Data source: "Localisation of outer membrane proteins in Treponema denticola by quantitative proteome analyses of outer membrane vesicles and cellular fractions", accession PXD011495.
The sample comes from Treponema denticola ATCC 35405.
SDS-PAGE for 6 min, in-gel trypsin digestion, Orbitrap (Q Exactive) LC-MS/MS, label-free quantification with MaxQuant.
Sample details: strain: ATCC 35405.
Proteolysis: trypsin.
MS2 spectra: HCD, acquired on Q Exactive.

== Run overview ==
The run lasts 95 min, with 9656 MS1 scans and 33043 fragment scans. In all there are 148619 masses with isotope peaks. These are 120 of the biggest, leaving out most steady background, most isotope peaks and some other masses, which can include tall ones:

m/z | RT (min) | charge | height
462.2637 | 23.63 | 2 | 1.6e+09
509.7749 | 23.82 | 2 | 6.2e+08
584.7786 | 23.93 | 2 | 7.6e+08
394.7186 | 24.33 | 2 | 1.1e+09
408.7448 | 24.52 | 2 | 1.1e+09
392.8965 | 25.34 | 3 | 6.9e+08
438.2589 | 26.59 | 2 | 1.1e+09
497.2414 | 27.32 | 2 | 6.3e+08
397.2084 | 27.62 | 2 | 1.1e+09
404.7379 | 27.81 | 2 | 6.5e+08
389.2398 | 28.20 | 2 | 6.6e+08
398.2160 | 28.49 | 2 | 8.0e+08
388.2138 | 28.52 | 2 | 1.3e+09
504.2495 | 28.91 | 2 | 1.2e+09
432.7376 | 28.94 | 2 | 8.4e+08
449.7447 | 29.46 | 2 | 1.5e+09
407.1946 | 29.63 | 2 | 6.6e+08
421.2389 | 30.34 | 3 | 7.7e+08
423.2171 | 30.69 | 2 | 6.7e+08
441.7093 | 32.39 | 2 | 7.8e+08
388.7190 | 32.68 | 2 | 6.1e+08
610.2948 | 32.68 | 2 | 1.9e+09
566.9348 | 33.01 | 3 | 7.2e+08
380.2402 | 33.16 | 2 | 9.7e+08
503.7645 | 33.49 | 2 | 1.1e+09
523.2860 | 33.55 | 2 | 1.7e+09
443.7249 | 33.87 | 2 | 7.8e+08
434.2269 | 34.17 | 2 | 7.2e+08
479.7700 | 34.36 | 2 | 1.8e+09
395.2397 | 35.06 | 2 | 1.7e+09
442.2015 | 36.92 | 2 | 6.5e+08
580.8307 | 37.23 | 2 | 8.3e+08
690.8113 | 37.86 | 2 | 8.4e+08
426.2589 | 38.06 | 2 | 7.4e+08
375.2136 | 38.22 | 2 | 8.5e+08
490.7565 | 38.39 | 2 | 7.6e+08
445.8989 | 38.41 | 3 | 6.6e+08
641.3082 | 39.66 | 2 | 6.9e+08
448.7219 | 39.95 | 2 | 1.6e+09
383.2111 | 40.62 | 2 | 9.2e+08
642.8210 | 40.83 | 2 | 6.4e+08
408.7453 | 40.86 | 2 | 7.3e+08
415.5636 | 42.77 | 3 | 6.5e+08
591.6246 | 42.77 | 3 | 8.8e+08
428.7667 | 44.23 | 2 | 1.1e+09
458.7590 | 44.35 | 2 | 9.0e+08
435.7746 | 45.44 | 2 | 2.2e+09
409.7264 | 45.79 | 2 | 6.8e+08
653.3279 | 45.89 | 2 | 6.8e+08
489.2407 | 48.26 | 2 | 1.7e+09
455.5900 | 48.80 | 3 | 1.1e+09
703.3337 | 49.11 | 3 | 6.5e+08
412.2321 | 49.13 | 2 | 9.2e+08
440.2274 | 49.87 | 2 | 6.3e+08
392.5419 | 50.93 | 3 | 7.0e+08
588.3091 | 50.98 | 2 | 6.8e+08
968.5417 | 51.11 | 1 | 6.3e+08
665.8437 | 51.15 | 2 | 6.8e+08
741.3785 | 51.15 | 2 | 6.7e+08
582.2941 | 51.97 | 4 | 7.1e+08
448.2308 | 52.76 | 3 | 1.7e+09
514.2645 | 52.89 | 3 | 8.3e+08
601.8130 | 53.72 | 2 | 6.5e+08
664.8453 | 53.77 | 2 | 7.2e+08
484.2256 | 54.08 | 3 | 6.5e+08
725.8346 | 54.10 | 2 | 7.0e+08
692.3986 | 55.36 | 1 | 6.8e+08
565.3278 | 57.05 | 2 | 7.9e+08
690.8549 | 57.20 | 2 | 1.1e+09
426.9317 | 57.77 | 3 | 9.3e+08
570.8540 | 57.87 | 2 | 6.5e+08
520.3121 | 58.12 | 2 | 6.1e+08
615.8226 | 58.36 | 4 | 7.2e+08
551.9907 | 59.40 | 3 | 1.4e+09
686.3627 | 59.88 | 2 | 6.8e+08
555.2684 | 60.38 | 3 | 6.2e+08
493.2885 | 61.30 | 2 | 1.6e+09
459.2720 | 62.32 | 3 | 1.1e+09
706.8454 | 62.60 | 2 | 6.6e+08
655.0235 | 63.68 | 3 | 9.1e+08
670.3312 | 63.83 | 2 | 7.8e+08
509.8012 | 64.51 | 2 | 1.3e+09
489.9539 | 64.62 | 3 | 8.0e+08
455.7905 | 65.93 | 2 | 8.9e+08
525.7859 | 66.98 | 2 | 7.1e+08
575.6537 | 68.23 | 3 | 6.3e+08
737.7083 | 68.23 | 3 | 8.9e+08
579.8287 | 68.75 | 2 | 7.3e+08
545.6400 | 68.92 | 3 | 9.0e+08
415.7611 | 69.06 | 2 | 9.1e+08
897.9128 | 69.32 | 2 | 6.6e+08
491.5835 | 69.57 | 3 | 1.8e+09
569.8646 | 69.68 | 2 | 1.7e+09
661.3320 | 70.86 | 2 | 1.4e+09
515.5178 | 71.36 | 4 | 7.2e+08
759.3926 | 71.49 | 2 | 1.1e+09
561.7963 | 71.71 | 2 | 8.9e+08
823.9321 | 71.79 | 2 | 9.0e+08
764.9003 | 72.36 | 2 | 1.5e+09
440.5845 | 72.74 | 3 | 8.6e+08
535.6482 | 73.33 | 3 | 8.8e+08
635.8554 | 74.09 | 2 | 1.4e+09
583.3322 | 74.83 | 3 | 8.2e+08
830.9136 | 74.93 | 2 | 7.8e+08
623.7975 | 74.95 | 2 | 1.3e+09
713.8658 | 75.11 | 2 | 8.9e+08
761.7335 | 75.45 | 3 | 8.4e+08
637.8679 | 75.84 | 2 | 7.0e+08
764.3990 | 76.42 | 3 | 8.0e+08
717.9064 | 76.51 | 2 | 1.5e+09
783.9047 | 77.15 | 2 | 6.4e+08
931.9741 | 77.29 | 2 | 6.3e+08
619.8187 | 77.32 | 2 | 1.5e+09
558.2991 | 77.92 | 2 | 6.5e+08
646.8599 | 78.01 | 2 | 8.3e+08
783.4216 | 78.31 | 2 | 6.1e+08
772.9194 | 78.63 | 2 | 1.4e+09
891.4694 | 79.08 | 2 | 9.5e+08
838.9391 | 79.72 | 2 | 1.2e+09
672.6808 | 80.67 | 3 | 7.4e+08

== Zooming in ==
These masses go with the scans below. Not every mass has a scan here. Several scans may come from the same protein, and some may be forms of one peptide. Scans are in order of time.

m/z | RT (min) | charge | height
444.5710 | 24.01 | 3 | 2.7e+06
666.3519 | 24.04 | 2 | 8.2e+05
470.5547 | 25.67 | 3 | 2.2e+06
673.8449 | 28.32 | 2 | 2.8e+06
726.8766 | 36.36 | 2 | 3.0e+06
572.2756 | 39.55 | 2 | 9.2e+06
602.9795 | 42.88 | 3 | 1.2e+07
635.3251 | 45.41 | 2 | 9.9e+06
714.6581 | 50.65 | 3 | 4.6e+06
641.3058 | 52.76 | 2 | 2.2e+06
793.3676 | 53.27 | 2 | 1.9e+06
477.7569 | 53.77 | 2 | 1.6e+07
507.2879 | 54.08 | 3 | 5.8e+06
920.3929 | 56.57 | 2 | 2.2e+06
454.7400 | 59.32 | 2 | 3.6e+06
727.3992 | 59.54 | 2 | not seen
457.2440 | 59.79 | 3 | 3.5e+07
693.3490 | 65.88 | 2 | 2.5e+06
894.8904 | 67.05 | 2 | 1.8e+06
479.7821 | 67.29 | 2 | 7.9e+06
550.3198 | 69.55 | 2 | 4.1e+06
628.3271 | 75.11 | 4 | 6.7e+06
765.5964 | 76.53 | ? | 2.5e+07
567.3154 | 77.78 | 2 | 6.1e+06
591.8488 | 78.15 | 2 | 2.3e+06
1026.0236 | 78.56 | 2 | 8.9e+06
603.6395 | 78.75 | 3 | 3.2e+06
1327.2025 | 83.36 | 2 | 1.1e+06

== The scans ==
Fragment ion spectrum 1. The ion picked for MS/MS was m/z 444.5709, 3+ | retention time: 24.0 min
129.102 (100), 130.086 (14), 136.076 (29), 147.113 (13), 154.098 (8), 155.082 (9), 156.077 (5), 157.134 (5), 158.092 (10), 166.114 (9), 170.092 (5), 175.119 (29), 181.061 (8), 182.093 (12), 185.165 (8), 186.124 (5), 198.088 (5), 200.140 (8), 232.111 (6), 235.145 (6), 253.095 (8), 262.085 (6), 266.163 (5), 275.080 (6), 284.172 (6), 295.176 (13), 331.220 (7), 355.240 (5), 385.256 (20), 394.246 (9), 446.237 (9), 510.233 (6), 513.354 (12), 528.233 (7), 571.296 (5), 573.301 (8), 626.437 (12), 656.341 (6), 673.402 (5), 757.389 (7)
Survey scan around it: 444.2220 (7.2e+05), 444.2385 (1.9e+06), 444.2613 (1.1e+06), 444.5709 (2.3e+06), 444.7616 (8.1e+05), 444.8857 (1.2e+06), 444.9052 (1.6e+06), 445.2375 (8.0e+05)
Peptide: QALVYTKDEHK [0.99]
Interpreted peaks:
129.102 100 y1-H2O
130.086 14 y1-NH3
136.076 29 Imm-Y
147.113 13 y1
154.098 8 n/a
155.082 9 n/a
156.077 5 n/a
157.134 5 n/a
158.092 10 n/a
166.114 9 n/a
170.092 5 n/a
175.119 29 n/a
181.061 8 n/a
182.093 12 b2-H2O
185.165 8 n/a
186.124 5 n/a
198.088 5 n/a
200.140 8 n/a
232.111 6 n/a
235.145 6 n/a
253.095 8 n/a
262.085 6 n/a
266.163 5 y2-H2O
275.080 6 n/a
284.172 6 y2
295.176 13 b3-H2O
331.220 7 n/a
355.240 5 n/a
385.256 20 n/a
394.246 9 b4-H2O
446.237 9 n/a
510.233 6 y4-H2O
513.354 12 n/a
528.233 7 y4
571.296 5 n/a
573.301 8 n/a
626.437 12 n/a
656.341 6 y5
673.402 5 n/a
757.389 7 y6

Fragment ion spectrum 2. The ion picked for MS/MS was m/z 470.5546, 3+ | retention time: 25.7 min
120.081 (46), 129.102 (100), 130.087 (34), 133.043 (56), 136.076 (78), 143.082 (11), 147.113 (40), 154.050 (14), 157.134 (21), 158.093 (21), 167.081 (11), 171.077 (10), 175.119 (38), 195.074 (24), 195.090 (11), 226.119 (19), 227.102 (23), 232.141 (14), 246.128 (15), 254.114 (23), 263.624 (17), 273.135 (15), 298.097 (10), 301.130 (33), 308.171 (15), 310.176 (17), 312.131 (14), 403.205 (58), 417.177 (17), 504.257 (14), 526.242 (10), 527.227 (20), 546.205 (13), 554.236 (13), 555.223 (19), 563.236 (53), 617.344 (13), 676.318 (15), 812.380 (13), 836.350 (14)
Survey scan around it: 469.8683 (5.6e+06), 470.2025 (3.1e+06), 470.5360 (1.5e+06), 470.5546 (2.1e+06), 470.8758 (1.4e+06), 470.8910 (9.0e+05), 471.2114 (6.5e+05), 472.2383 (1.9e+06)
Peptide: SM(ox)GNTNTALGHYK [0.80]
Interpreted peaks:
120.081 46 n/a
129.102 100 y1-H2O
130.087 34 y1-NH3
133.043 56 n/a
136.076 78 Imm-Y
143.082 11 n/a
147.113 40 y1
154.050 14 n/a
157.134 21 n/a
158.093 21 n/a
167.081 11 n/a
171.077 10 b2-CH4SO
175.119 38 n/a
195.074 24 n/a
195.090 11 n/a
226.119 19 n/a
227.102 23 n/a
232.141 14 n/a
246.128 15 n/a
254.114 23 n/a
263.624 17 n/a
273.135 15 n/a
298.097 10 n/a
301.130 33 n/a
308.171 15 n/a
310.176 17 y2
312.131 14 n/a
403.205 58 n/a
417.177 17 n/a
504.257 14 y4
526.242 10 n/a
527.227 20 n/a
546.205 13 n/a
554.236 13 n/a
555.223 19 n/a
563.236 53 n/a
617.344 13 y5
676.318 15 n/a
812.380 13 n/a
836.350 14 n/a

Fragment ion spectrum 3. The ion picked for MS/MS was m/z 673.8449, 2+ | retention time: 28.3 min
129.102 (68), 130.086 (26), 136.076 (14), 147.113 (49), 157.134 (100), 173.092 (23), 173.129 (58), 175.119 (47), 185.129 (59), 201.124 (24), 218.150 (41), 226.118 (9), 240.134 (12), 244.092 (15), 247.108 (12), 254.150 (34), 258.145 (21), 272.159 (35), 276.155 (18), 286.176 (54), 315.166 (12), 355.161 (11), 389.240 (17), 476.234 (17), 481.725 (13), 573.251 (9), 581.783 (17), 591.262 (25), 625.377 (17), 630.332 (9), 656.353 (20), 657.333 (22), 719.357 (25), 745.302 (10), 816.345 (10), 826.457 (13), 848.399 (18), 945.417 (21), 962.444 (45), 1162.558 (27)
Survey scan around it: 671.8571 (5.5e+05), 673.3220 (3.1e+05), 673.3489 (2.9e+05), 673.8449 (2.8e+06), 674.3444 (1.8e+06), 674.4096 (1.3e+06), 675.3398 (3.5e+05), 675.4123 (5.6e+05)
Peptide: ALSINEKDEEAK [0.99]
Interpreted peaks:
129.102 68 y1-H2O
130.086 26 y1-NH3
136.076 14 n/a
147.113 49 y1
157.134 100 a2
173.092 23 n/a
173.129 58 n/a
175.119 47 n/a
185.129 59 b2
201.124 24 y2-NH3
218.150 41 y2
226.118 9 n/a
240.134 12 int. EK-H2O
244.092 15 int. NE
247.108 12 n/a
254.150 34 b3-H2O
258.145 21 int. EK
272.159 35 b3
276.155 18 n/a
286.176 54 n/a
315.166 12 int. SIN
355.161 11 n/a
389.240 17 n/a
476.234 17 y4
481.725 13 y8++
573.251 9 y5-H2O
581.783 17 y10++
591.262 25 y5
625.377 17 n/a
630.332 9 n/a
656.353 20 n/a
657.333 22 n/a
719.357 25 y6
745.302 10 n/a
816.345 10 n/a
826.457 13 n/a
848.399 18 y7
945.417 21 y8-NH3
962.444 45 y8
1162.558 27 y10

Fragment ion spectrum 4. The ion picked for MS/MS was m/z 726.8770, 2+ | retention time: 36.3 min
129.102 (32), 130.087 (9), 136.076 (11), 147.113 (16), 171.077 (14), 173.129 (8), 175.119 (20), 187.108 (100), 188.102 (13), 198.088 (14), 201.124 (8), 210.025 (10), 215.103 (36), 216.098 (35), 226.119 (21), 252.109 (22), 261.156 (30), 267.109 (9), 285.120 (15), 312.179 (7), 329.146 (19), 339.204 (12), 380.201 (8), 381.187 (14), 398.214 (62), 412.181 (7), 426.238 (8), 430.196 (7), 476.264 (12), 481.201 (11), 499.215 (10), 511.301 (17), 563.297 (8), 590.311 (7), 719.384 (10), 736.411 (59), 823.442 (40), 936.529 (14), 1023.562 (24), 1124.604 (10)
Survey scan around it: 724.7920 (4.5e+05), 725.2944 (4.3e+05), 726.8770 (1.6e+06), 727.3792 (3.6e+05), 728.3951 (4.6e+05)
Peptide: DVNTSLSPQIHNK [0.99]
Interpreted peaks:
129.102 32 y1-H2O
130.087 9 y1-NH3
136.076 11 n/a
147.113 16 y1
171.077 14 n/a
173.129 8 int. SL-CO
175.119 20 n/a
187.108 100 a2
188.102 13 int. NT-CO
198.088 14 int. NT-H2O
201.124 8 int. SL
210.025 10 n/a
215.103 36 b2
216.098 35 int. NT
226.119 21 int. PQ
252.109 22 int. HN
261.156 30 y2
267.109 9 n/a
285.120 15 n/a
312.179 7 n/a
329.146 19 b3
339.204 12 int. PQI
380.201 8 y3-H2O
381.187 14 y3-NH3
398.214 62 y3
412.181 7 b4-H2O
426.238 8 int. LSPQ
430.196 7 b4
476.264 12 int. PQIH
481.201 11 n/a
499.215 10 b5-H2O
511.301 17 y4
563.297 8 n/a
590.311 7 n/a
719.384 10 y6-NH3
736.411 59 y6
823.442 40 y7
936.529 14 y8
1023.562 24 y9
1124.604 10 y10

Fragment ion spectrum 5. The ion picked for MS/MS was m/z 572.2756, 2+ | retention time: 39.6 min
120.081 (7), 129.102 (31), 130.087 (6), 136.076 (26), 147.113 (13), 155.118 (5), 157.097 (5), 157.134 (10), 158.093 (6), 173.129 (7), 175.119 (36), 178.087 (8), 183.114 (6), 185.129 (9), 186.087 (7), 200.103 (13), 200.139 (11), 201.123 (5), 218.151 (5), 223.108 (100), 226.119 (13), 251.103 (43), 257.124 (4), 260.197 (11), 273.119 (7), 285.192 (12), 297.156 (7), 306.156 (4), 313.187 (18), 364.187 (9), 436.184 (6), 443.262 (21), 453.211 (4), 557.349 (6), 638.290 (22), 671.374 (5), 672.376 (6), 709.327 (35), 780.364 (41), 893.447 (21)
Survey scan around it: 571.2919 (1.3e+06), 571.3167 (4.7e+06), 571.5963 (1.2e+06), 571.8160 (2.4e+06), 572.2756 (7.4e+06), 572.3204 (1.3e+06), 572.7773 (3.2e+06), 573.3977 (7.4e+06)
Peptide: SYLAAGQYDR [0.99]
Interpreted peaks:
120.081 7 n/a
129.102 31 n/a
130.087 6 n/a
136.076 26 Imm-Y
147.113 13 n/a
155.118 5 n/a
157.097 5 n/a
157.134 10 int. LA-CO
158.093 6 y1-NH3
173.129 7 n/a
175.119 36 y1
178.087 8 n/a
183.114 6 n/a
185.129 9 int. LA
186.087 7 int. GQ
200.103 13 int. AAG
200.139 11 n/a
201.123 5 n/a
218.151 5 n/a
223.108 100 a2
226.119 13 n/a
251.103 43 b2
257.124 4 int. AGQ
260.197 11 n/a
273.119 7 y2-NH3
285.192 12 n/a
297.156 7 n/a
306.156 4 n/a
313.187 18 int. LAAG
364.187 9 b3
436.184 6 y3-NH3
443.262 21 n/a
453.211 4 y3
557.349 6 n/a
638.290 22 y5
671.374 5 n/a
672.376 6 n/a
709.327 35 y6
780.364 41 y7
893.447 21 y8

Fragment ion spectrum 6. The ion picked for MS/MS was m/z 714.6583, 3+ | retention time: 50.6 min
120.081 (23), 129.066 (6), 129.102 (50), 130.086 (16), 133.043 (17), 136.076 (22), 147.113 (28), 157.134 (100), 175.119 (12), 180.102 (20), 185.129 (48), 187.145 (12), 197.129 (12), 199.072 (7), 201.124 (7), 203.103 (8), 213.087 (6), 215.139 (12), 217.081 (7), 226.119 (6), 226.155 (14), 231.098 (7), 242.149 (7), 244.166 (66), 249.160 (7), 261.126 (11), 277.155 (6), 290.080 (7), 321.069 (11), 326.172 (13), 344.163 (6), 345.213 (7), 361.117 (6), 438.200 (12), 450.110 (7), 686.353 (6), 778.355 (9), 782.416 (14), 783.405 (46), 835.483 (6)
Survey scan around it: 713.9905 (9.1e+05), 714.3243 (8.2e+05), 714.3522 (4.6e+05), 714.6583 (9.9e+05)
Peptide: unknown

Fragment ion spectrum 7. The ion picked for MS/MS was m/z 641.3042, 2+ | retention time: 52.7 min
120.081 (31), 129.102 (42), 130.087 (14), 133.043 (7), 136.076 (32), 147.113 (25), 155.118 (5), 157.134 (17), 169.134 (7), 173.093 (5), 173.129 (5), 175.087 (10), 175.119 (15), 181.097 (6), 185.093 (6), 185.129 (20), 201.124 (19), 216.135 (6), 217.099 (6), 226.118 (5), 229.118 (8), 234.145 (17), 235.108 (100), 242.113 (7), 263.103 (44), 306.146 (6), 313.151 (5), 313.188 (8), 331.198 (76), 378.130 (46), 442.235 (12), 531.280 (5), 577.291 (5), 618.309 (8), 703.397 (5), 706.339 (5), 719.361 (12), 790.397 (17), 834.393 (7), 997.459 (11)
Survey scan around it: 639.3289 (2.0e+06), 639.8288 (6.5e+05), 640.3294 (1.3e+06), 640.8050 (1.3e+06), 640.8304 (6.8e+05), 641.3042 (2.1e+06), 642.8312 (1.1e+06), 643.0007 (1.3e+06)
Peptide: DFDIATSAEPSK selected as M+1 [0.99]
Interpreted peaks:
120.081 31 Imm-F
129.102 42 y1-H2O
130.087 14 y1-NH3
133.043 7 n/a
136.076 32 n/a
147.113 25 y1
155.118 5 n/a
157.134 17 int. IA-CO
169.134 7 n/a
173.093 5 int. AT
173.129 5 n/a
175.087 10 n/a
175.119 15 n/a
181.097 6 n/a
185.093 6 int. PS
185.129 20 int. IA
201.124 19 int. DI-CO
216.135 6 y2-H2O
217.099 6 n/a
226.118 5 n/a
229.118 8 int. DI
234.145 17 y2
235.108 100 a2
242.113 7 n/a
263.103 44 b2
306.146 6 n/a
313.151 5 n/a
313.188 8 y3-H2O
331.198 76 y3
378.130 46 b3
442.235 12 y4-H2O
531.280 5 y5
577.291 5 n/a
618.309 8 y6
703.397 5 n/a
706.339 5 n/a
719.361 12 y7
790.397 17 y8
834.393 7 n/a
997.459 11 n/a

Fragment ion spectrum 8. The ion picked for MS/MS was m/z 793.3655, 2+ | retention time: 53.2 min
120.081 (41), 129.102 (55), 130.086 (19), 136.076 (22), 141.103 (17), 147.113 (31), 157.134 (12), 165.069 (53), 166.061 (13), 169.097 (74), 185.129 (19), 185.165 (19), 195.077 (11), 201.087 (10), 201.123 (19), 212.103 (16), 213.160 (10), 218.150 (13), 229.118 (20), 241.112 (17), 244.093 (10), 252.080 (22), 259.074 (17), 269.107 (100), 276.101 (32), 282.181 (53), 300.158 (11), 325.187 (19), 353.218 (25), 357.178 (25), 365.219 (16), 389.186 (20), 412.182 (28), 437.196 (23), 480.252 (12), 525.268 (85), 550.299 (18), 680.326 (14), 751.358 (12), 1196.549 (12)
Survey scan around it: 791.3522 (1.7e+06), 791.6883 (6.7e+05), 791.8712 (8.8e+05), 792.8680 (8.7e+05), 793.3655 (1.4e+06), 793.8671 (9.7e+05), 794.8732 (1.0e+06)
Peptide: M(ox)QLGDTTAAAEDFAK selected as M+1 [0.99]
Interpreted peaks:
120.081 41 Imm-F
129.102 55 y1-H2O
130.086 19 y1-NH3
136.076 22 n/a
141.103 17 n/a
147.113 31 y1
157.134 12 n/a
165.069 53 n/a
166.061 13 n/a
169.097 74 n/a
185.129 19 n/a
185.165 19 n/a
195.077 11 n/a
201.087 10 n/a
201.123 19 y2-NH3
212.103 16 b2-CH4SO
213.160 10 n/a
218.150 13 y2
229.118 20 n/a
241.112 17 n/a
244.093 10 n/a
252.080 22 n/a
259.074 17 b2-NH3
269.107 100 n/a
276.101 32 b2
282.181 53 n/a
300.158 11 n/a
325.187 19 b3-CH4SO
353.218 25 n/a
357.178 25 n/a
365.219 16 y3
389.186 20 b3
412.182 28 n/a
437.196 23 n/a
480.252 12 n/a
525.268 85 n/a
550.299 18 n/a
680.326 14 y6
751.358 12 y7
1196.549 12 y12

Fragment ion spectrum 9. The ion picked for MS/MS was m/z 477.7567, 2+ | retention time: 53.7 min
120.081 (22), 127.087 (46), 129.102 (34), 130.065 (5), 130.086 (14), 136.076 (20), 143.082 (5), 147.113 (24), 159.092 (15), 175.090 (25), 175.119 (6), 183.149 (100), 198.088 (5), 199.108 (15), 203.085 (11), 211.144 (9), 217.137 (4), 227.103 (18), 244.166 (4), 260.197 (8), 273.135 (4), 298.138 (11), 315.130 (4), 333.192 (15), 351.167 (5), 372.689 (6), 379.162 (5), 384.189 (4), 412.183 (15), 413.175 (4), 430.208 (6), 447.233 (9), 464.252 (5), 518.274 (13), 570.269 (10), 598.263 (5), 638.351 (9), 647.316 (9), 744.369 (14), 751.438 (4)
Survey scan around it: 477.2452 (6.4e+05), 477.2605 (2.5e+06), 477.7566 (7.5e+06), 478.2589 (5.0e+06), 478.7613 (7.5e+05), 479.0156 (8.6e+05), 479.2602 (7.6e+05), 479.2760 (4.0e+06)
Peptide: AMLGSAYLK selected as M+1 [0.90]
Interpreted peaks:
120.081 22 n/a
127.087 46 n/a
129.102 34 y1-H2O
130.065 5 n/a
130.086 14 y1-NH3
136.076 20 Imm-Y
143.082 5 n/a
147.113 24 y1
159.092 15 n/a
175.090 25 a2
175.119 6 n/a
183.149 100 n/a
198.088 5 n/a
199.108 15 n/a
203.085 11 b2
211.144 9 n/a
217.137 4 n/a
227.103 18 n/a
244.166 4 n/a
260.197 8 y2
273.135 4 n/a
298.138 11 n/a
315.130 4 n/a
333.192 15 n/a
351.167 5 n/a
372.689 6 n/a
379.162 5 int. GSAY
384.189 4 n/a
412.183 15 n/a
413.175 4 n/a
430.208 6 n/a
447.233 9 n/a
464.252 5 n/a
518.274 13 n/a
570.269 10 n/a
598.263 5 n/a
638.351 9 y6
647.316 9 n/a
744.369 14 n/a
751.438 4 y7

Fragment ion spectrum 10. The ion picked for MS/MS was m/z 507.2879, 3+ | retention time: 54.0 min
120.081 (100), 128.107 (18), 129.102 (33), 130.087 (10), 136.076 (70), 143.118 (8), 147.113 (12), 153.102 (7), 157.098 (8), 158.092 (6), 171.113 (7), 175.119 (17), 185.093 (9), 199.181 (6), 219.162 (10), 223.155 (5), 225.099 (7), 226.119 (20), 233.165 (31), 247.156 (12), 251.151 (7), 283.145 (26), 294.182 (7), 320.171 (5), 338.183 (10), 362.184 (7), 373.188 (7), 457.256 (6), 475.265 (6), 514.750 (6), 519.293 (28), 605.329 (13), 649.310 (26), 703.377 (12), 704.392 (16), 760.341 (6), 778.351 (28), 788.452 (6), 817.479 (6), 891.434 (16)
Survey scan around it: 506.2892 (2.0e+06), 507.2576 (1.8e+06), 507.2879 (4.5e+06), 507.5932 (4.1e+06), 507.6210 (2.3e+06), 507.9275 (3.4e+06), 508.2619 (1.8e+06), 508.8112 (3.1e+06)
Peptide: FIGAVNTLVSENKK [0.90]
Interpreted peaks:
120.081 100 Imm-F
128.107 18 n/a
129.102 33 y1-H2O
130.087 10 y1-NH3
136.076 70 n/a
143.118 8 n/a
147.113 12 y1
153.102 7 n/a
157.098 8 n/a
158.092 6 n/a
171.113 7 n/a
175.119 17 n/a
185.093 9 n/a
199.181 6 n/a
219.162 10 n/a
223.155 5 n/a
225.099 7 n/a
226.119 20 n/a
233.165 31 a2
247.156 12 n/a
251.151 7 n/a
283.145 26 n/a
294.182 7 n/a
320.171 5 n/a
338.183 10 n/a
362.184 7 n/a
373.188 7 n/a
457.256 6 n/a
475.265 6 n/a
514.750 6 n/a
519.293 28 n/a
605.329 13 y5
649.310 26 n/a
703.377 12 b7
704.392 16 y6
760.341 6 n/a
778.351 28 n/a
788.452 6 n/a
817.479 6 y7
891.434 16 n/a

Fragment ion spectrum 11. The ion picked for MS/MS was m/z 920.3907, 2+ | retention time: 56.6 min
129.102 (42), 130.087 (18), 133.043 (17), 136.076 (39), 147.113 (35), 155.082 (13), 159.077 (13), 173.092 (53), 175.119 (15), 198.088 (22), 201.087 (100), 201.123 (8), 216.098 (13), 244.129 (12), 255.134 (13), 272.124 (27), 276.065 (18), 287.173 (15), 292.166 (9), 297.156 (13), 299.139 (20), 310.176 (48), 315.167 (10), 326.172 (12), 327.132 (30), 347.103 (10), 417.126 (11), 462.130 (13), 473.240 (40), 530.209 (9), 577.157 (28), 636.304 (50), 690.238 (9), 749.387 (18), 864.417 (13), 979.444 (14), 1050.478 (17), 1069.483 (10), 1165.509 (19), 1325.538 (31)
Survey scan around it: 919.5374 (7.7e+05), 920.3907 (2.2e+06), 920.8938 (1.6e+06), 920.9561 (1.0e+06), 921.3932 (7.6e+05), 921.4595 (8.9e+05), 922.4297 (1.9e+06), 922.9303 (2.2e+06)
Peptide: AEASGVC(cam)DADDIYYYK [0.99]
Interpreted peaks:
129.102 42 y1-H2O
130.087 18 y1-NH3
133.043 17 Imm-C(cam)
136.076 39 Imm-Y
147.113 35 y1
155.082 13 n/a
159.077 13 int. AS
173.092 53 a2
175.119 15 n/a
198.088 22 int. ASG-H2O
201.087 100 b2
201.123 8 n/a
216.098 13 int. ASG
244.129 12 a3
255.134 13 n/a
272.124 27 b3
276.065 18 int. C(cam)D
287.173 15 n/a
292.166 9 y2-H2O
297.156 13 n/a
299.139 20 int. YY-CO
310.176 48 y2
315.167 10 int. ASGV
326.172 12 n/a
327.132 30 int. YY
347.103 10 int. C(cam)DA
417.126 11 int. DADD
462.130 13 int. C(cam)DAD
473.240 40 y3
530.209 9 n/a
577.157 28 n/a
636.304 50 y4
690.238 9 n/a
749.387 18 y5
864.417 13 y6
979.444 14 y7
1050.478 17 y8
1069.483 10 n/a
1165.509 19 y9
1325.538 31 y10

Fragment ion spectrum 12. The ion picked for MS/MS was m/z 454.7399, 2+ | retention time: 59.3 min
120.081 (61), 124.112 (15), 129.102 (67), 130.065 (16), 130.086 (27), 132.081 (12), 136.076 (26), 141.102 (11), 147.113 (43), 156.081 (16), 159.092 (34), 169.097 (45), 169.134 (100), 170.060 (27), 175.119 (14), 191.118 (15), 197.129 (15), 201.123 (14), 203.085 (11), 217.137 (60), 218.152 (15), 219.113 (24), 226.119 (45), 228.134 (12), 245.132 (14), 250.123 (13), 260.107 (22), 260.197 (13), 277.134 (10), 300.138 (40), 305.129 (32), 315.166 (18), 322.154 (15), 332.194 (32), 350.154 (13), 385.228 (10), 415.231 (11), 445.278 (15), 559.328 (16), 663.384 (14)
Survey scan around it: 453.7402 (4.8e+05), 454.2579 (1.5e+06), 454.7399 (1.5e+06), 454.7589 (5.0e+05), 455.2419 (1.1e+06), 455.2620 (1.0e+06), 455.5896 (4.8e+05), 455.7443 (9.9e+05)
Peptide: WYPAMIK [0.95]
Interpreted peaks:
120.081 61 n/a
124.112 15 n/a
129.102 67 y1-H2O
130.065 16 n/a
130.086 27 y1-NH3
132.081 12 n/a
136.076 26 Imm-Y
141.102 11 n/a
147.113 43 y1
156.081 16 n/a
159.092 34 Imm-W
169.097 45 n/a
169.134 100 n/a
170.060 27 n/a
175.119 14 n/a
191.118 15 n/a
197.129 15 n/a
201.123 14 n/a
203.085 11 n/a
217.137 60 n/a
218.152 15 n/a
219.113 24 n/a
226.119 45 n/a
228.134 12 n/a
245.132 14 n/a
250.123 13 n/a
260.107 22 n/a
260.197 13 y2
277.134 10 n/a
300.138 40 n/a
305.129 32 n/a
315.166 18 n/a
322.154 15 a2
332.194 32 n/a
350.154 13 b2
385.228 10 n/a
415.231 11 n/a
445.278 15 n/a
559.328 16 y5
663.384 14 n/a

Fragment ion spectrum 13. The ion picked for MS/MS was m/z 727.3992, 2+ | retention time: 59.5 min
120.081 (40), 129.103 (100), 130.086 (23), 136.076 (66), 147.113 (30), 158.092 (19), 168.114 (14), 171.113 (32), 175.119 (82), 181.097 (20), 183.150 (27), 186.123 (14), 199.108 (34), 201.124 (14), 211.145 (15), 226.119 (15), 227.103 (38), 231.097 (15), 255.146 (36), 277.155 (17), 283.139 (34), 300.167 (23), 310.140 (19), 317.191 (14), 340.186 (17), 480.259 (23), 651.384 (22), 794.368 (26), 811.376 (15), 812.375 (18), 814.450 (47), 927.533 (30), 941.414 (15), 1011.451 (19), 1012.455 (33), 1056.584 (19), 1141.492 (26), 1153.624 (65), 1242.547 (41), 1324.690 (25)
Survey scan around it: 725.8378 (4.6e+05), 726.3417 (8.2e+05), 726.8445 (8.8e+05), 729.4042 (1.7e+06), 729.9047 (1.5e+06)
Peptide: KGNPEIYLYLSR selected as M+1 [0.99]
Interpreted peaks:
120.081 40 n/a
129.103 100 n/a
130.086 23 n/a
136.076 66 Imm-Y
147.113 30 n/a
158.092 19 y1-NH3
168.114 14 b2-H2O
171.113 32 n/a
175.119 82 y1
181.097 20 n/a
183.150 27 n/a
186.123 14 b2
199.108 34 n/a
201.124 14 n/a
211.145 15 n/a
226.119 15 n/a
227.103 38 n/a
231.097 15 n/a
255.146 36 n/a
277.155 17 n/a
283.139 34 b3-NH3
300.167 23 b3
310.140 19 n/a
317.191 14 n/a
340.186 17 int. PEI
480.259 23 n/a
651.384 22 y5
794.368 26 n/a
811.376 15 n/a
812.375 18 n/a
814.450 47 y6
927.533 30 y7
941.414 15 n/a
1011.451 19 n/a
1012.455 33 n/a
1056.584 19 y8
1141.492 26 n/a
1153.624 65 y9
1242.547 41 n/a
1324.690 25 y11

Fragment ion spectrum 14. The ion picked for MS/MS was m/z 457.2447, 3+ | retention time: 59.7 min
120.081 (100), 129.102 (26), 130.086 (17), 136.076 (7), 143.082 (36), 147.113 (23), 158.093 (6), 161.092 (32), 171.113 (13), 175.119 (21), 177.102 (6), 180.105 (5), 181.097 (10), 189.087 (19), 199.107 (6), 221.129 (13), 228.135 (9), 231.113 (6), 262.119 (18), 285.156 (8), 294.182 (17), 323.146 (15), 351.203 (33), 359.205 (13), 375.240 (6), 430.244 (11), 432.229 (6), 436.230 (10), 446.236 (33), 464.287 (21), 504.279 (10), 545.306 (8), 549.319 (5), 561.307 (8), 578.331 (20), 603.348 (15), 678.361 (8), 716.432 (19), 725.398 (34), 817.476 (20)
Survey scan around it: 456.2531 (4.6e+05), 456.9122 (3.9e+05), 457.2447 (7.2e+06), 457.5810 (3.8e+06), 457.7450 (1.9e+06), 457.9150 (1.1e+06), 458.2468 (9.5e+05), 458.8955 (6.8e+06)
Peptide: NAHLLEFVSPSR [0.99]
Interpreted peaks:
120.081 100 Imm-F
129.102 26 n/a
130.086 17 n/a
136.076 7 n/a
143.082 36 n/a
147.113 23 n/a
158.093 6 a2
161.092 32 n/a
171.113 13 n/a
175.119 21 y1
177.102 6 n/a
180.105 5 y3++
181.097 10 n/a
189.087 19 n/a
199.107 6 n/a
221.129 13 n/a
228.135 9 n/a
231.113 6 n/a
262.119 18 n/a
285.156 8 n/a
294.182 17 n/a
323.146 15 b3
351.203 33 n/a
359.205 13 y3
375.240 6 n/a
430.244 11 n/a
432.229 6 n/a
436.230 10 b4
446.236 33 y4
464.287 21 n/a
504.279 10 n/a
545.306 8 y5
549.319 5 b5
561.307 8 n/a
578.331 20 n/a
603.348 15 n/a
678.361 8 b6
716.432 19 n/a
725.398 34 n/a
817.476 20 n/a

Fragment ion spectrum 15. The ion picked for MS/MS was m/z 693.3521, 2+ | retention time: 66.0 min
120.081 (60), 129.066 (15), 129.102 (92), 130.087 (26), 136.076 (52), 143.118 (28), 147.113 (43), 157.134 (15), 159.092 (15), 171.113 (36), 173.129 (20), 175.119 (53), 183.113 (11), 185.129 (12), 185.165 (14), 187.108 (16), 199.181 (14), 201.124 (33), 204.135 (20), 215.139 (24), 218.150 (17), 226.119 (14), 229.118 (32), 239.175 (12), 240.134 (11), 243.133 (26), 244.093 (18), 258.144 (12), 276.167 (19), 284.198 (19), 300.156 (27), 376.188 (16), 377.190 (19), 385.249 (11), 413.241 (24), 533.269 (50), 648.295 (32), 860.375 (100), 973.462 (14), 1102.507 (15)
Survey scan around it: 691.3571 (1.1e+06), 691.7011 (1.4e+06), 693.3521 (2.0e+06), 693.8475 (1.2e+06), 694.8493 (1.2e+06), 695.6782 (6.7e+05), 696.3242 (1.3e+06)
Peptide: LGIEIPDDGVSDR [0.98]
Interpreted peaks:
120.081 60 n/a
129.066 15 n/a
129.102 92 n/a
130.087 26 n/a
136.076 52 n/a
143.118 28 a2
147.113 43 n/a
157.134 15 n/a
159.092 15 n/a
171.113 36 b2
173.129 20 n/a
175.119 53 y1
183.113 11 n/a
185.129 12 n/a
185.165 14 n/a
187.108 16 n/a
199.181 14 n/a
201.124 33 n/a
204.135 20 n/a
215.139 24 n/a
218.150 17 n/a
226.119 14 n/a
229.118 32 n/a
239.175 12 n/a
240.134 11 n/a
243.133 26 n/a
244.093 18 n/a
258.144 12 n/a
276.167 19 n/a
284.198 19 b3
300.156 27 int. GIE
376.188 16 n/a
377.190 19 n/a
385.249 11 n/a
413.241 24 b4
533.269 50 y5
648.295 32 y6
860.375 100 y8
973.462 14 y9
1102.507 15 y10

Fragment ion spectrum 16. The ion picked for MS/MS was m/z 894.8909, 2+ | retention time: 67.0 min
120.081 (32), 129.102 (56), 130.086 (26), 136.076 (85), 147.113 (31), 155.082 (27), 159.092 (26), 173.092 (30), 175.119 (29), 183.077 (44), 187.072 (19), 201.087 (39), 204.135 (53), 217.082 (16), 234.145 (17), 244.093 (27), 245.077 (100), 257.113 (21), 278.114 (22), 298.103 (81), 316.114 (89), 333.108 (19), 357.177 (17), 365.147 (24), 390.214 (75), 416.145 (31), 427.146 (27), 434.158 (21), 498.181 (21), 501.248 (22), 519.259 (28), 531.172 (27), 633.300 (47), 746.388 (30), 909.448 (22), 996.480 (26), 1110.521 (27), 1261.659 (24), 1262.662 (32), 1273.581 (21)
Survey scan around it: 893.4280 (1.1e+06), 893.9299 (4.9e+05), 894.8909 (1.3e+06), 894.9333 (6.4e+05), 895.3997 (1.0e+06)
Peptide: EADEAYNSYLNEWGK [0.99]
Interpreted peaks:
120.081 32 n/a
129.102 56 y1-H2O
130.086 26 y1-NH3
136.076 85 Imm-Y
147.113 31 y1
155.082 27 n/a
159.092 26 Imm-W
173.092 30 a2
175.119 29 n/a
183.077 44 b2-H2O
187.072 19 int. AD
201.087 39 b2
204.135 53 y2
217.082 16 int. DE-CO
234.145 17 n/a
244.093 27 int. NE
245.077 100 int. DE
257.113 21 n/a
278.114 22 int. YN
298.103 81 b3-H2O
316.114 89 b3
333.108 19 n/a
357.177 17 int. LNE
365.147 24 int. YNS
390.214 75 y3
416.145 31 n/a
427.146 27 b4-H2O
434.158 21 n/a
498.181 21 b5-H2O
501.248 22 y4-H2O
519.259 28 y4
531.172 27 n/a
633.300 47 y5
746.388 30 y6
909.448 22 y7
996.480 26 y8
1110.521 27 y9
1261.659 24 n/a
1262.662 32 n/a
1273.581 21 y10

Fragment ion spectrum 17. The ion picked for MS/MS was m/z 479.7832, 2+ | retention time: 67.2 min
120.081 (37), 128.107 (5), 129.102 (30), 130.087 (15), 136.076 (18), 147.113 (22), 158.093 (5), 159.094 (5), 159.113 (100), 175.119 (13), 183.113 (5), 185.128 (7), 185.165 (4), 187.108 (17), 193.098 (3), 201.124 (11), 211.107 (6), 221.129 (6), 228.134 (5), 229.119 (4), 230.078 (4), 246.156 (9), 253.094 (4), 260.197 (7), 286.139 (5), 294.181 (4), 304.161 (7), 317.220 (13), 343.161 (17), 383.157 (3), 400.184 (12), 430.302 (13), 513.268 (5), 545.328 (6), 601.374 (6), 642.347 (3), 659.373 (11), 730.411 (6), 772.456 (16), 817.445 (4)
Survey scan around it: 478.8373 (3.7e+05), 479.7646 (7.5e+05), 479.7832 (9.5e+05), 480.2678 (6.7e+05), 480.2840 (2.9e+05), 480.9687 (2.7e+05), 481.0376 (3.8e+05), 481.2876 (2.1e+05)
Peptide: SVLNDLGIK [0.99]
Interpreted peaks:
120.081 37 n/a
128.107 5 n/a
129.102 30 y1-H2O
130.087 15 y1-NH3
136.076 18 n/a
147.113 22 y1
158.093 5 n/a
159.094 5 n/a
159.113 100 a2
175.119 13 n/a
183.113 5 n/a
185.128 7 n/a
185.165 4 n/a
187.108 17 b2
193.098 3 n/a
201.124 11 int. DL-CO
211.107 6 n/a
221.129 6 n/a
228.134 5 int. LN
229.119 4 int. DL
230.078 4 int. ND
246.156 9 n/a
253.094 4 n/a
260.197 7 y2
286.139 5 int. DLG
294.181 4 n/a
304.161 7 n/a
317.220 13 y3
343.161 17 int. LND
383.157 3 n/a
400.184 12 int. NDLG
430.302 13 y4
513.268 5 n/a
545.328 6 y5
601.374 6 n/a
642.347 3 b6
659.373 11 y6
730.411 6 n/a
772.456 16 y7
817.445 4 n/a

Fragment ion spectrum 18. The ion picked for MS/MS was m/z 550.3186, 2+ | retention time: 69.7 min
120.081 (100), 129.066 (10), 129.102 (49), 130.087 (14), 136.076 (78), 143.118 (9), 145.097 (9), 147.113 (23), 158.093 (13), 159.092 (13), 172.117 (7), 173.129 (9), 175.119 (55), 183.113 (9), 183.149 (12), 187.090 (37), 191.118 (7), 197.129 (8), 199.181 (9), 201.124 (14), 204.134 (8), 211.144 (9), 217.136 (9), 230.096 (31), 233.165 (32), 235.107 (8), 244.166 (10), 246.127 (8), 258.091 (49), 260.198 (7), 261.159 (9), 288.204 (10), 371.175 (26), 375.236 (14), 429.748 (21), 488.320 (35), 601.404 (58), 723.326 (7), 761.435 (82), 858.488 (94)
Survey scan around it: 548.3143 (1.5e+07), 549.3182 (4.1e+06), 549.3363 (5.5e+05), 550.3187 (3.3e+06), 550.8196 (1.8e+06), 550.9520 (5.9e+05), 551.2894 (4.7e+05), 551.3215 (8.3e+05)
Peptide: AGIPC(cam)ILTVR [0.99]
Interpreted peaks:
120.081 100 n/a
129.066 10 b2
129.102 49 n/a
130.087 14 n/a
136.076 78 n/a
143.118 9 n/a
145.097 9 n/a
147.113 23 n/a
158.093 13 y1-NH3
159.092 13 n/a
172.117 7 n/a
173.129 9 n/a
175.119 55 y1
183.113 9 n/a
183.149 12 n/a
187.090 37 n/a
191.118 7 n/a
197.129 8 n/a
199.181 9 n/a
201.124 14 n/a
204.134 8 n/a
211.144 9 n/a
217.136 9 n/a
230.096 31 n/a
233.165 32 n/a
235.107 8 n/a
244.166 10 n/a
246.127 8 n/a
258.091 49 n/a
260.198 7 n/a
261.159 9 n/a
288.204 10 n/a
371.175 26 int. IPC(cam)
375.236 14 y3
429.748 21 y7++
488.320 35 y4
601.404 58 y5
723.326 7 n/a
761.435 82 y6
858.488 94 y7

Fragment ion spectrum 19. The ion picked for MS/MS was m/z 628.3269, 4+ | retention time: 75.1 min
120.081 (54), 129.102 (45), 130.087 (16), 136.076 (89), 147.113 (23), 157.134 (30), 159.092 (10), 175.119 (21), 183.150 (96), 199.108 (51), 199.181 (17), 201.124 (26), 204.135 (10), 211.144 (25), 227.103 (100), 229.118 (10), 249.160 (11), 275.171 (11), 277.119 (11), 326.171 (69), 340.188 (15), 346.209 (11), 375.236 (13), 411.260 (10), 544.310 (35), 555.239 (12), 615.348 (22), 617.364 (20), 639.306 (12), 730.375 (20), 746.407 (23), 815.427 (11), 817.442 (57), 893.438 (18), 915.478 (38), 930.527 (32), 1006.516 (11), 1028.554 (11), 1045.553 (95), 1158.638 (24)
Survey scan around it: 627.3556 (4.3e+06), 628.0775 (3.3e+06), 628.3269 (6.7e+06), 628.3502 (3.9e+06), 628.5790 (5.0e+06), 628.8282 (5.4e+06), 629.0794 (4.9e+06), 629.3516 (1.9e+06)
Peptide: SKDKGADLFEEGLIIYDAPTAAGK selected as M+1 [0.90]
Interpreted peaks:
120.081 54 Imm-F
129.102 45 y1-H2O
130.087 16 y1-NH3
136.076 89 Imm-Y
147.113 23 y1
157.134 30 n/a
159.092 10 n/a
175.119 21 n/a
183.150 96 n/a
199.108 51 b2-NH3
199.181 17 n/a
201.124 26 n/a
204.135 10 y2
211.144 25 n/a
227.103 100 n/a
229.118 10 n/a
249.160 11 n/a
275.171 11 y3
277.119 11 n/a
326.171 69 n/a
340.188 15 n/a
346.209 11 y4
375.236 13 n/a
411.260 10 n/a
544.310 35 y6
555.239 12 n/a
615.348 22 y7
617.364 20 n/a
639.306 12 b12++
730.375 20 y8
746.407 23 n/a
815.427 11 b8
817.442 57 n/a
893.438 18 y9
915.478 38 n/a
930.527 32 n/a
1006.516 11 y10
1028.554 11 n/a
1045.553 95 n/a
1158.638 24 n/a

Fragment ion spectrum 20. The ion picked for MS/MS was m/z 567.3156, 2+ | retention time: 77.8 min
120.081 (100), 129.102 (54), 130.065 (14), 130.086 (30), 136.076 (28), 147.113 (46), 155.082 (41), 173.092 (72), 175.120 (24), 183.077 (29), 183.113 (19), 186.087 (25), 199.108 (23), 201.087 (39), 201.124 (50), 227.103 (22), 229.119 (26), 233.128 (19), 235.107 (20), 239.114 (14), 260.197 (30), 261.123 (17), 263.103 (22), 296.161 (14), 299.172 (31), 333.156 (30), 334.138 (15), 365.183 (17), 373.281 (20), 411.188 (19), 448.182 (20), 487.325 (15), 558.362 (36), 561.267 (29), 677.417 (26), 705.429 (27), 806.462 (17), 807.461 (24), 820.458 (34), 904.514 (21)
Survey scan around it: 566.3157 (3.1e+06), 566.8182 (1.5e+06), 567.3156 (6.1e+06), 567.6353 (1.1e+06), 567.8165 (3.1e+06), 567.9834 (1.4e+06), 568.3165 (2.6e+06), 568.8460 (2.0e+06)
Peptide: EALDFANLLK [0.99]
Interpreted peaks:
120.081 100 Imm-F
129.102 54 y1-H2O
130.065 14 n/a
130.086 30 y1-NH3
136.076 28 n/a
147.113 46 y1
155.082 41 n/a
173.092 72 a2
175.120 24 n/a
183.077 29 b2-H2O
183.113 19 n/a
186.087 25 int. AN
199.108 23 n/a
201.087 39 b2
201.124 50 int. LD-CO
227.103 22 n/a
229.119 26 int. LD
233.128 19 n/a
235.107 20 int. DF-CO
239.114 14 n/a
260.197 30 y2
261.123 17 n/a
263.103 22 int. DF
296.161 14 b3-H2O
299.172 31 int. ANL
333.156 30 int. FAN
334.138 15 int. DFA
365.183 17 n/a
373.281 20 y3
411.188 19 b4-H2O
448.182 20 int. DFAN
487.325 15 y4
558.362 36 y5
561.267 29 n/a
677.417 26 n/a
705.429 27 y6
806.462 17 n/a
807.461 24 n/a
820.458 34 y7
904.514 21 n/a

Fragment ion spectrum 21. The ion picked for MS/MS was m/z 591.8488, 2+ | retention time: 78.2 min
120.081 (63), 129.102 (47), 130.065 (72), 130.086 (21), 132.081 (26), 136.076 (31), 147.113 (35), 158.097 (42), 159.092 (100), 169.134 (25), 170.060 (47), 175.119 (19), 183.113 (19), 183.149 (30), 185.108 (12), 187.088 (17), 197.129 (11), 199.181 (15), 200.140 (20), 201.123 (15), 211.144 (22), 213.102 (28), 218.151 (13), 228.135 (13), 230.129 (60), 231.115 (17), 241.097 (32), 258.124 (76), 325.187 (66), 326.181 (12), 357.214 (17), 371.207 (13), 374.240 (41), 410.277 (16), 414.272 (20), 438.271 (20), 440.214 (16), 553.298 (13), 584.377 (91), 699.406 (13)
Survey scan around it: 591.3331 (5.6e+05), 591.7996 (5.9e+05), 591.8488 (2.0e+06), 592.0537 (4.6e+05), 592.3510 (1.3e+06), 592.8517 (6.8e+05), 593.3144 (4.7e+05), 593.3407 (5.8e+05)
Peptide: WALLDPINIK [0.99]
Interpreted peaks:
120.081 63 n/a
129.102 47 y1-H2O
130.065 72 n/a
130.086 21 y1-NH3
132.081 26 n/a
136.076 31 n/a
147.113 35 y1
158.097 42 n/a
159.092 100 Imm-W
169.134 25 n/a
170.060 47 n/a
175.119 19 n/a
183.113 19 n/a
183.149 30 n/a
185.108 12 n/a
187.088 17 n/a
197.129 11 n/a
199.181 15 n/a
200.140 20 n/a
201.123 15 n/a
211.144 22 n/a
213.102 28 n/a
218.151 13 n/a
228.135 13 n/a
230.129 60 a2
231.115 17 n/a
241.097 32 n/a
258.124 76 b2
325.187 66 int. PIN
326.181 12 n/a
357.214 17 y3-NH3
371.207 13 b3
374.240 41 y3
410.277 16 n/a
414.272 20 n/a
438.271 20 int. PINI
440.214 16 int. DPIN
553.298 13 n/a
584.377 91 y5
699.406 13 y6

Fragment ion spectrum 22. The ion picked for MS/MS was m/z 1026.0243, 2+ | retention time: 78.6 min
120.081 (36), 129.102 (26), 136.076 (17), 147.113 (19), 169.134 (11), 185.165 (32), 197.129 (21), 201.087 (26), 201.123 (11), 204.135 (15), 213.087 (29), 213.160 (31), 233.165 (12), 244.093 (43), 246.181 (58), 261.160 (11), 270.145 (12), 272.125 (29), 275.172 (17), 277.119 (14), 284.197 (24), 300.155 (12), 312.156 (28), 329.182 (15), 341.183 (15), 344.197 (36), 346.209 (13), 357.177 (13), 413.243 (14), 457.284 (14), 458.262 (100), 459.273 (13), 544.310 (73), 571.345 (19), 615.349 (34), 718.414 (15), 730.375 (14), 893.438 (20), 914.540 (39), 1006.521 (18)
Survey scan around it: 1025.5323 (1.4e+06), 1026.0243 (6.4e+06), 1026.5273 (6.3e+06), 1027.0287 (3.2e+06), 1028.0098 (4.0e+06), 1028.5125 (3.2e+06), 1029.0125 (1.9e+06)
Peptide: GADLFEEGLIIYDAPTAAGK [0.99]
Interpreted peaks:
120.081 36 Imm-F
129.102 26 y1-H2O
136.076 17 Imm-Y
147.113 19 y1
169.134 11 n/a
185.165 32 n/a
197.129 21 n/a
201.087 26 n/a
201.123 11 n/a
204.135 15 y2
213.087 29 n/a
213.160 31 n/a
233.165 12 n/a
244.093 43 b3
246.181 58 n/a
261.160 11 n/a
270.145 12 int. APT
272.125 29 n/a
275.172 17 y3
277.119 14 n/a
284.197 24 int. GLI
300.155 12 int. ADL
312.156 28 n/a
329.182 15 y4-NH3
341.183 15 int. APTA
344.197 36 n/a
346.209 13 y4
357.177 13 b4
413.243 14 int. EGLI
457.284 14 n/a
458.262 100 n/a
459.273 13 n/a
544.310 73 y6
571.345 19 n/a
615.349 34 y7
718.414 15 n/a
730.375 14 y8
893.438 20 y9
914.540 39 n/a
1006.521 18 y10

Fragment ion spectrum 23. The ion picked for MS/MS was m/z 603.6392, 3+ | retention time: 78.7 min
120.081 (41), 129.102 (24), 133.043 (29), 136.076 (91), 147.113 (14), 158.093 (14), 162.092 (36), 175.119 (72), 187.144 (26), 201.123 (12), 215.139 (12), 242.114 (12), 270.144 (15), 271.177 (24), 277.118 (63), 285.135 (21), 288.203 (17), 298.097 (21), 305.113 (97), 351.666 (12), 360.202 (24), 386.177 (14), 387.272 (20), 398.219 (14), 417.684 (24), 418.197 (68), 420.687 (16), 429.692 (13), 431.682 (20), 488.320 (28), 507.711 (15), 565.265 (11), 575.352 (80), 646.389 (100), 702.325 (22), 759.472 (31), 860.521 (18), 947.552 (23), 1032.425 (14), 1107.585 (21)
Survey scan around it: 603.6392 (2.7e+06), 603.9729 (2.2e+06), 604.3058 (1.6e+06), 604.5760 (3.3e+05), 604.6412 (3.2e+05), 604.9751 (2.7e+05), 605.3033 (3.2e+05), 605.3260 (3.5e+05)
Peptide: unidentified

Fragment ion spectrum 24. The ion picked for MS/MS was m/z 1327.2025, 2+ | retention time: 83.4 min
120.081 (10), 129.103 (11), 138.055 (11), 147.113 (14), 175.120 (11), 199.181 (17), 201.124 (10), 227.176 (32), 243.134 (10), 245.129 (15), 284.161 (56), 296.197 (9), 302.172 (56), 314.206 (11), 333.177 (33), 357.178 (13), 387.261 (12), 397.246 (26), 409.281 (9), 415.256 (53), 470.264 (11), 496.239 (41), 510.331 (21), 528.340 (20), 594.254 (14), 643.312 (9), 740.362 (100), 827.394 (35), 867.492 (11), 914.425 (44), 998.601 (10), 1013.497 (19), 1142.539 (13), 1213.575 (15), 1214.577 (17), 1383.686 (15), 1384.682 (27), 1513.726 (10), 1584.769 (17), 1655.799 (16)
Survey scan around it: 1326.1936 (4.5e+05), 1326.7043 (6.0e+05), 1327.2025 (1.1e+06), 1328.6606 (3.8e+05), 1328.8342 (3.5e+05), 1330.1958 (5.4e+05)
Peptide: TSILILENLAAEGLAEVSSPFYGEK selected as M+2 [0.98]
Interpreted peaks:
120.081 10 Imm-F
129.103 11 y1-H2O
138.055 11 n/a
147.113 14 y1
175.120 11 n/a
199.181 17 int. IL-CO
201.124 10 int. SI
227.176 32 int. IL
243.134 10 int. LE
245.129 15 int. PF
284.161 56 b3-H2O
296.197 9 int. SIL-H2O
302.172 56 b3
314.206 11 int. SIL
333.177 33 y3
357.178 13 int. LEN
387.261 12 a4
397.246 26 b4-H2O
409.281 9 n/a
415.256 53 b4
470.264 11 int. ILEN
496.239 41 y4
510.331 21 b5-H2O
528.340 20 b5
594.254 14 int. PFYGE
643.312 9 y5
740.362 100 y6
827.394 35 y7
867.492 11 b8-NH3
914.425 44 y8
998.601 10 n/a
1013.497 19 y9
1142.539 13 y10
1213.575 15 y11
1214.577 17 y11 isotope
1383.686 15 y13
1384.682 27 y13 isotope
1513.726 10 n/a
1584.769 17 n/a
1655.799 16 n/a

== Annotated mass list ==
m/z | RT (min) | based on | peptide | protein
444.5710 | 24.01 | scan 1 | QALVYTKDEHK | PolyA polymerase family protein (Q73LY6)
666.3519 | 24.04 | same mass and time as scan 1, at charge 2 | QALVYTKDEHK | PolyA polymerase family protein (Q73LY6)
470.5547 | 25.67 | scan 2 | SM(ox)GNTNTALGHYK (uncertain) | TPR domain protein (Q73RP2), if the peptide is right
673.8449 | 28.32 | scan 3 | ALSINEKDEEAK | TPR domain protein (Q73RP2)
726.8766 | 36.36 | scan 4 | DVNTSLSPQIHNK | shikimate dehydrogenase (NADP(+)) (Q73M69)
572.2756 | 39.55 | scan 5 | SYLAAGQYDR | TPR domain protein (Q73RP2)
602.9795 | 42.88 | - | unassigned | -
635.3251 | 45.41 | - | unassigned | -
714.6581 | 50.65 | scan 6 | unassigned | -
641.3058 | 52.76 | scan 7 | DFDIATSAEPSK selected as M+1 | PolyA polymerase family protein (Q73LY6)
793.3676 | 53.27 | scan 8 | M(ox)QLGDTTAAAEDFAK selected as M+1 | TPR domain protein (Q73RP2)
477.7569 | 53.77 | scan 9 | AMLGSAYLK selected as M+1 | TPR domain protein (Q73RP2)
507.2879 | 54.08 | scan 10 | FIGAVNTLVSENKK | shikimate dehydrogenase (NADP(+)) (Q73M69)
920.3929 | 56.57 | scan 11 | AEASGVC(cam)DADDIYYYK | TPR domain protein (Q73RP2)
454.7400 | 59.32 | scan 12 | WYPAMIK | TPR domain protein (Q73RP2)
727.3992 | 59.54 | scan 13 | KGNPEIYLYLSR selected as M+1 | TPR domain protein (Q73RP2)
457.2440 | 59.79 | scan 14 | NAHLLEFVSPSR | PolyA polymerase family protein (Q73LY6)
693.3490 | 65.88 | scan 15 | LGIEIPDDGVSDR | TPR domain protein (Q73RP2)
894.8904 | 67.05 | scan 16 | EADEAYNSYLNEWGK | TPR domain protein (Q73RP2)
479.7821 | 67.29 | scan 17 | SVLNDLGIK | PolyA polymerase family protein (Q73LY6)
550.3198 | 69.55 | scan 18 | AGIPC(cam)ILTVR | shikimate dehydrogenase (NADP(+)) (Q73M69)
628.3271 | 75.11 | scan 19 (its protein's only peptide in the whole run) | SKDKGADLFEEGLIIYDAPTAAGK selected as M+1 | Flavodoxin (Q73RC7) (rests on one peptide)
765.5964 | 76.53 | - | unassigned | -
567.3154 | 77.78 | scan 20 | EALDFANLLK | shikimate dehydrogenase (NADP(+)) (Q73M69)
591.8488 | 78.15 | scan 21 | WALLDPINIK | shikimate dehydrogenase (NADP(+)) (Q73M69)
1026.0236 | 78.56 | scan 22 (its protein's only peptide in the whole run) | GADLFEEGLIIYDAPTAAGK | Flavodoxin (Q73RC7) (rests on one peptide)
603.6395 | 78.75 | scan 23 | unassigned | -
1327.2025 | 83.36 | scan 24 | TSILILENLAAEGLAEVSSPFYGEK selected as M+2 | TPR domain protein (Q73RP2)

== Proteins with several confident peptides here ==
- Scans 1, 7, 14 and 17: 4 peptides of PolyA polymerase family protein (TDE_1726, Q73LY6). These scans cover residues 16-26, 68-79, 206-217 and 337-345 of its 380 residues.
- Scans 3, 5, 8, 9, 11, 12, 13, 15, 16 and 24: 10 peptides of TPR domain protein (TDE_0043, Q73RP2). These scans cover residues 23-59, 102-111, 131-139, 240-274, 368-383, 438-449 and 464-478 of its 627 residues. Scan 2 may belong here too.
- Scans 4, 10, 18, 20 and 21: 5 peptides of shikimate dehydrogenase (NADP(+)) (TDE_1640, Q73M69). These scans cover residues 53-62, 245-257, 278-287, 314-327 and 400-409 of its 493 residues.
- Scans 19 and 22: 2 peptides of Flavodoxin (TDE_0163, Q73RC7). These scans cover residues 110-133 of its 145 residues.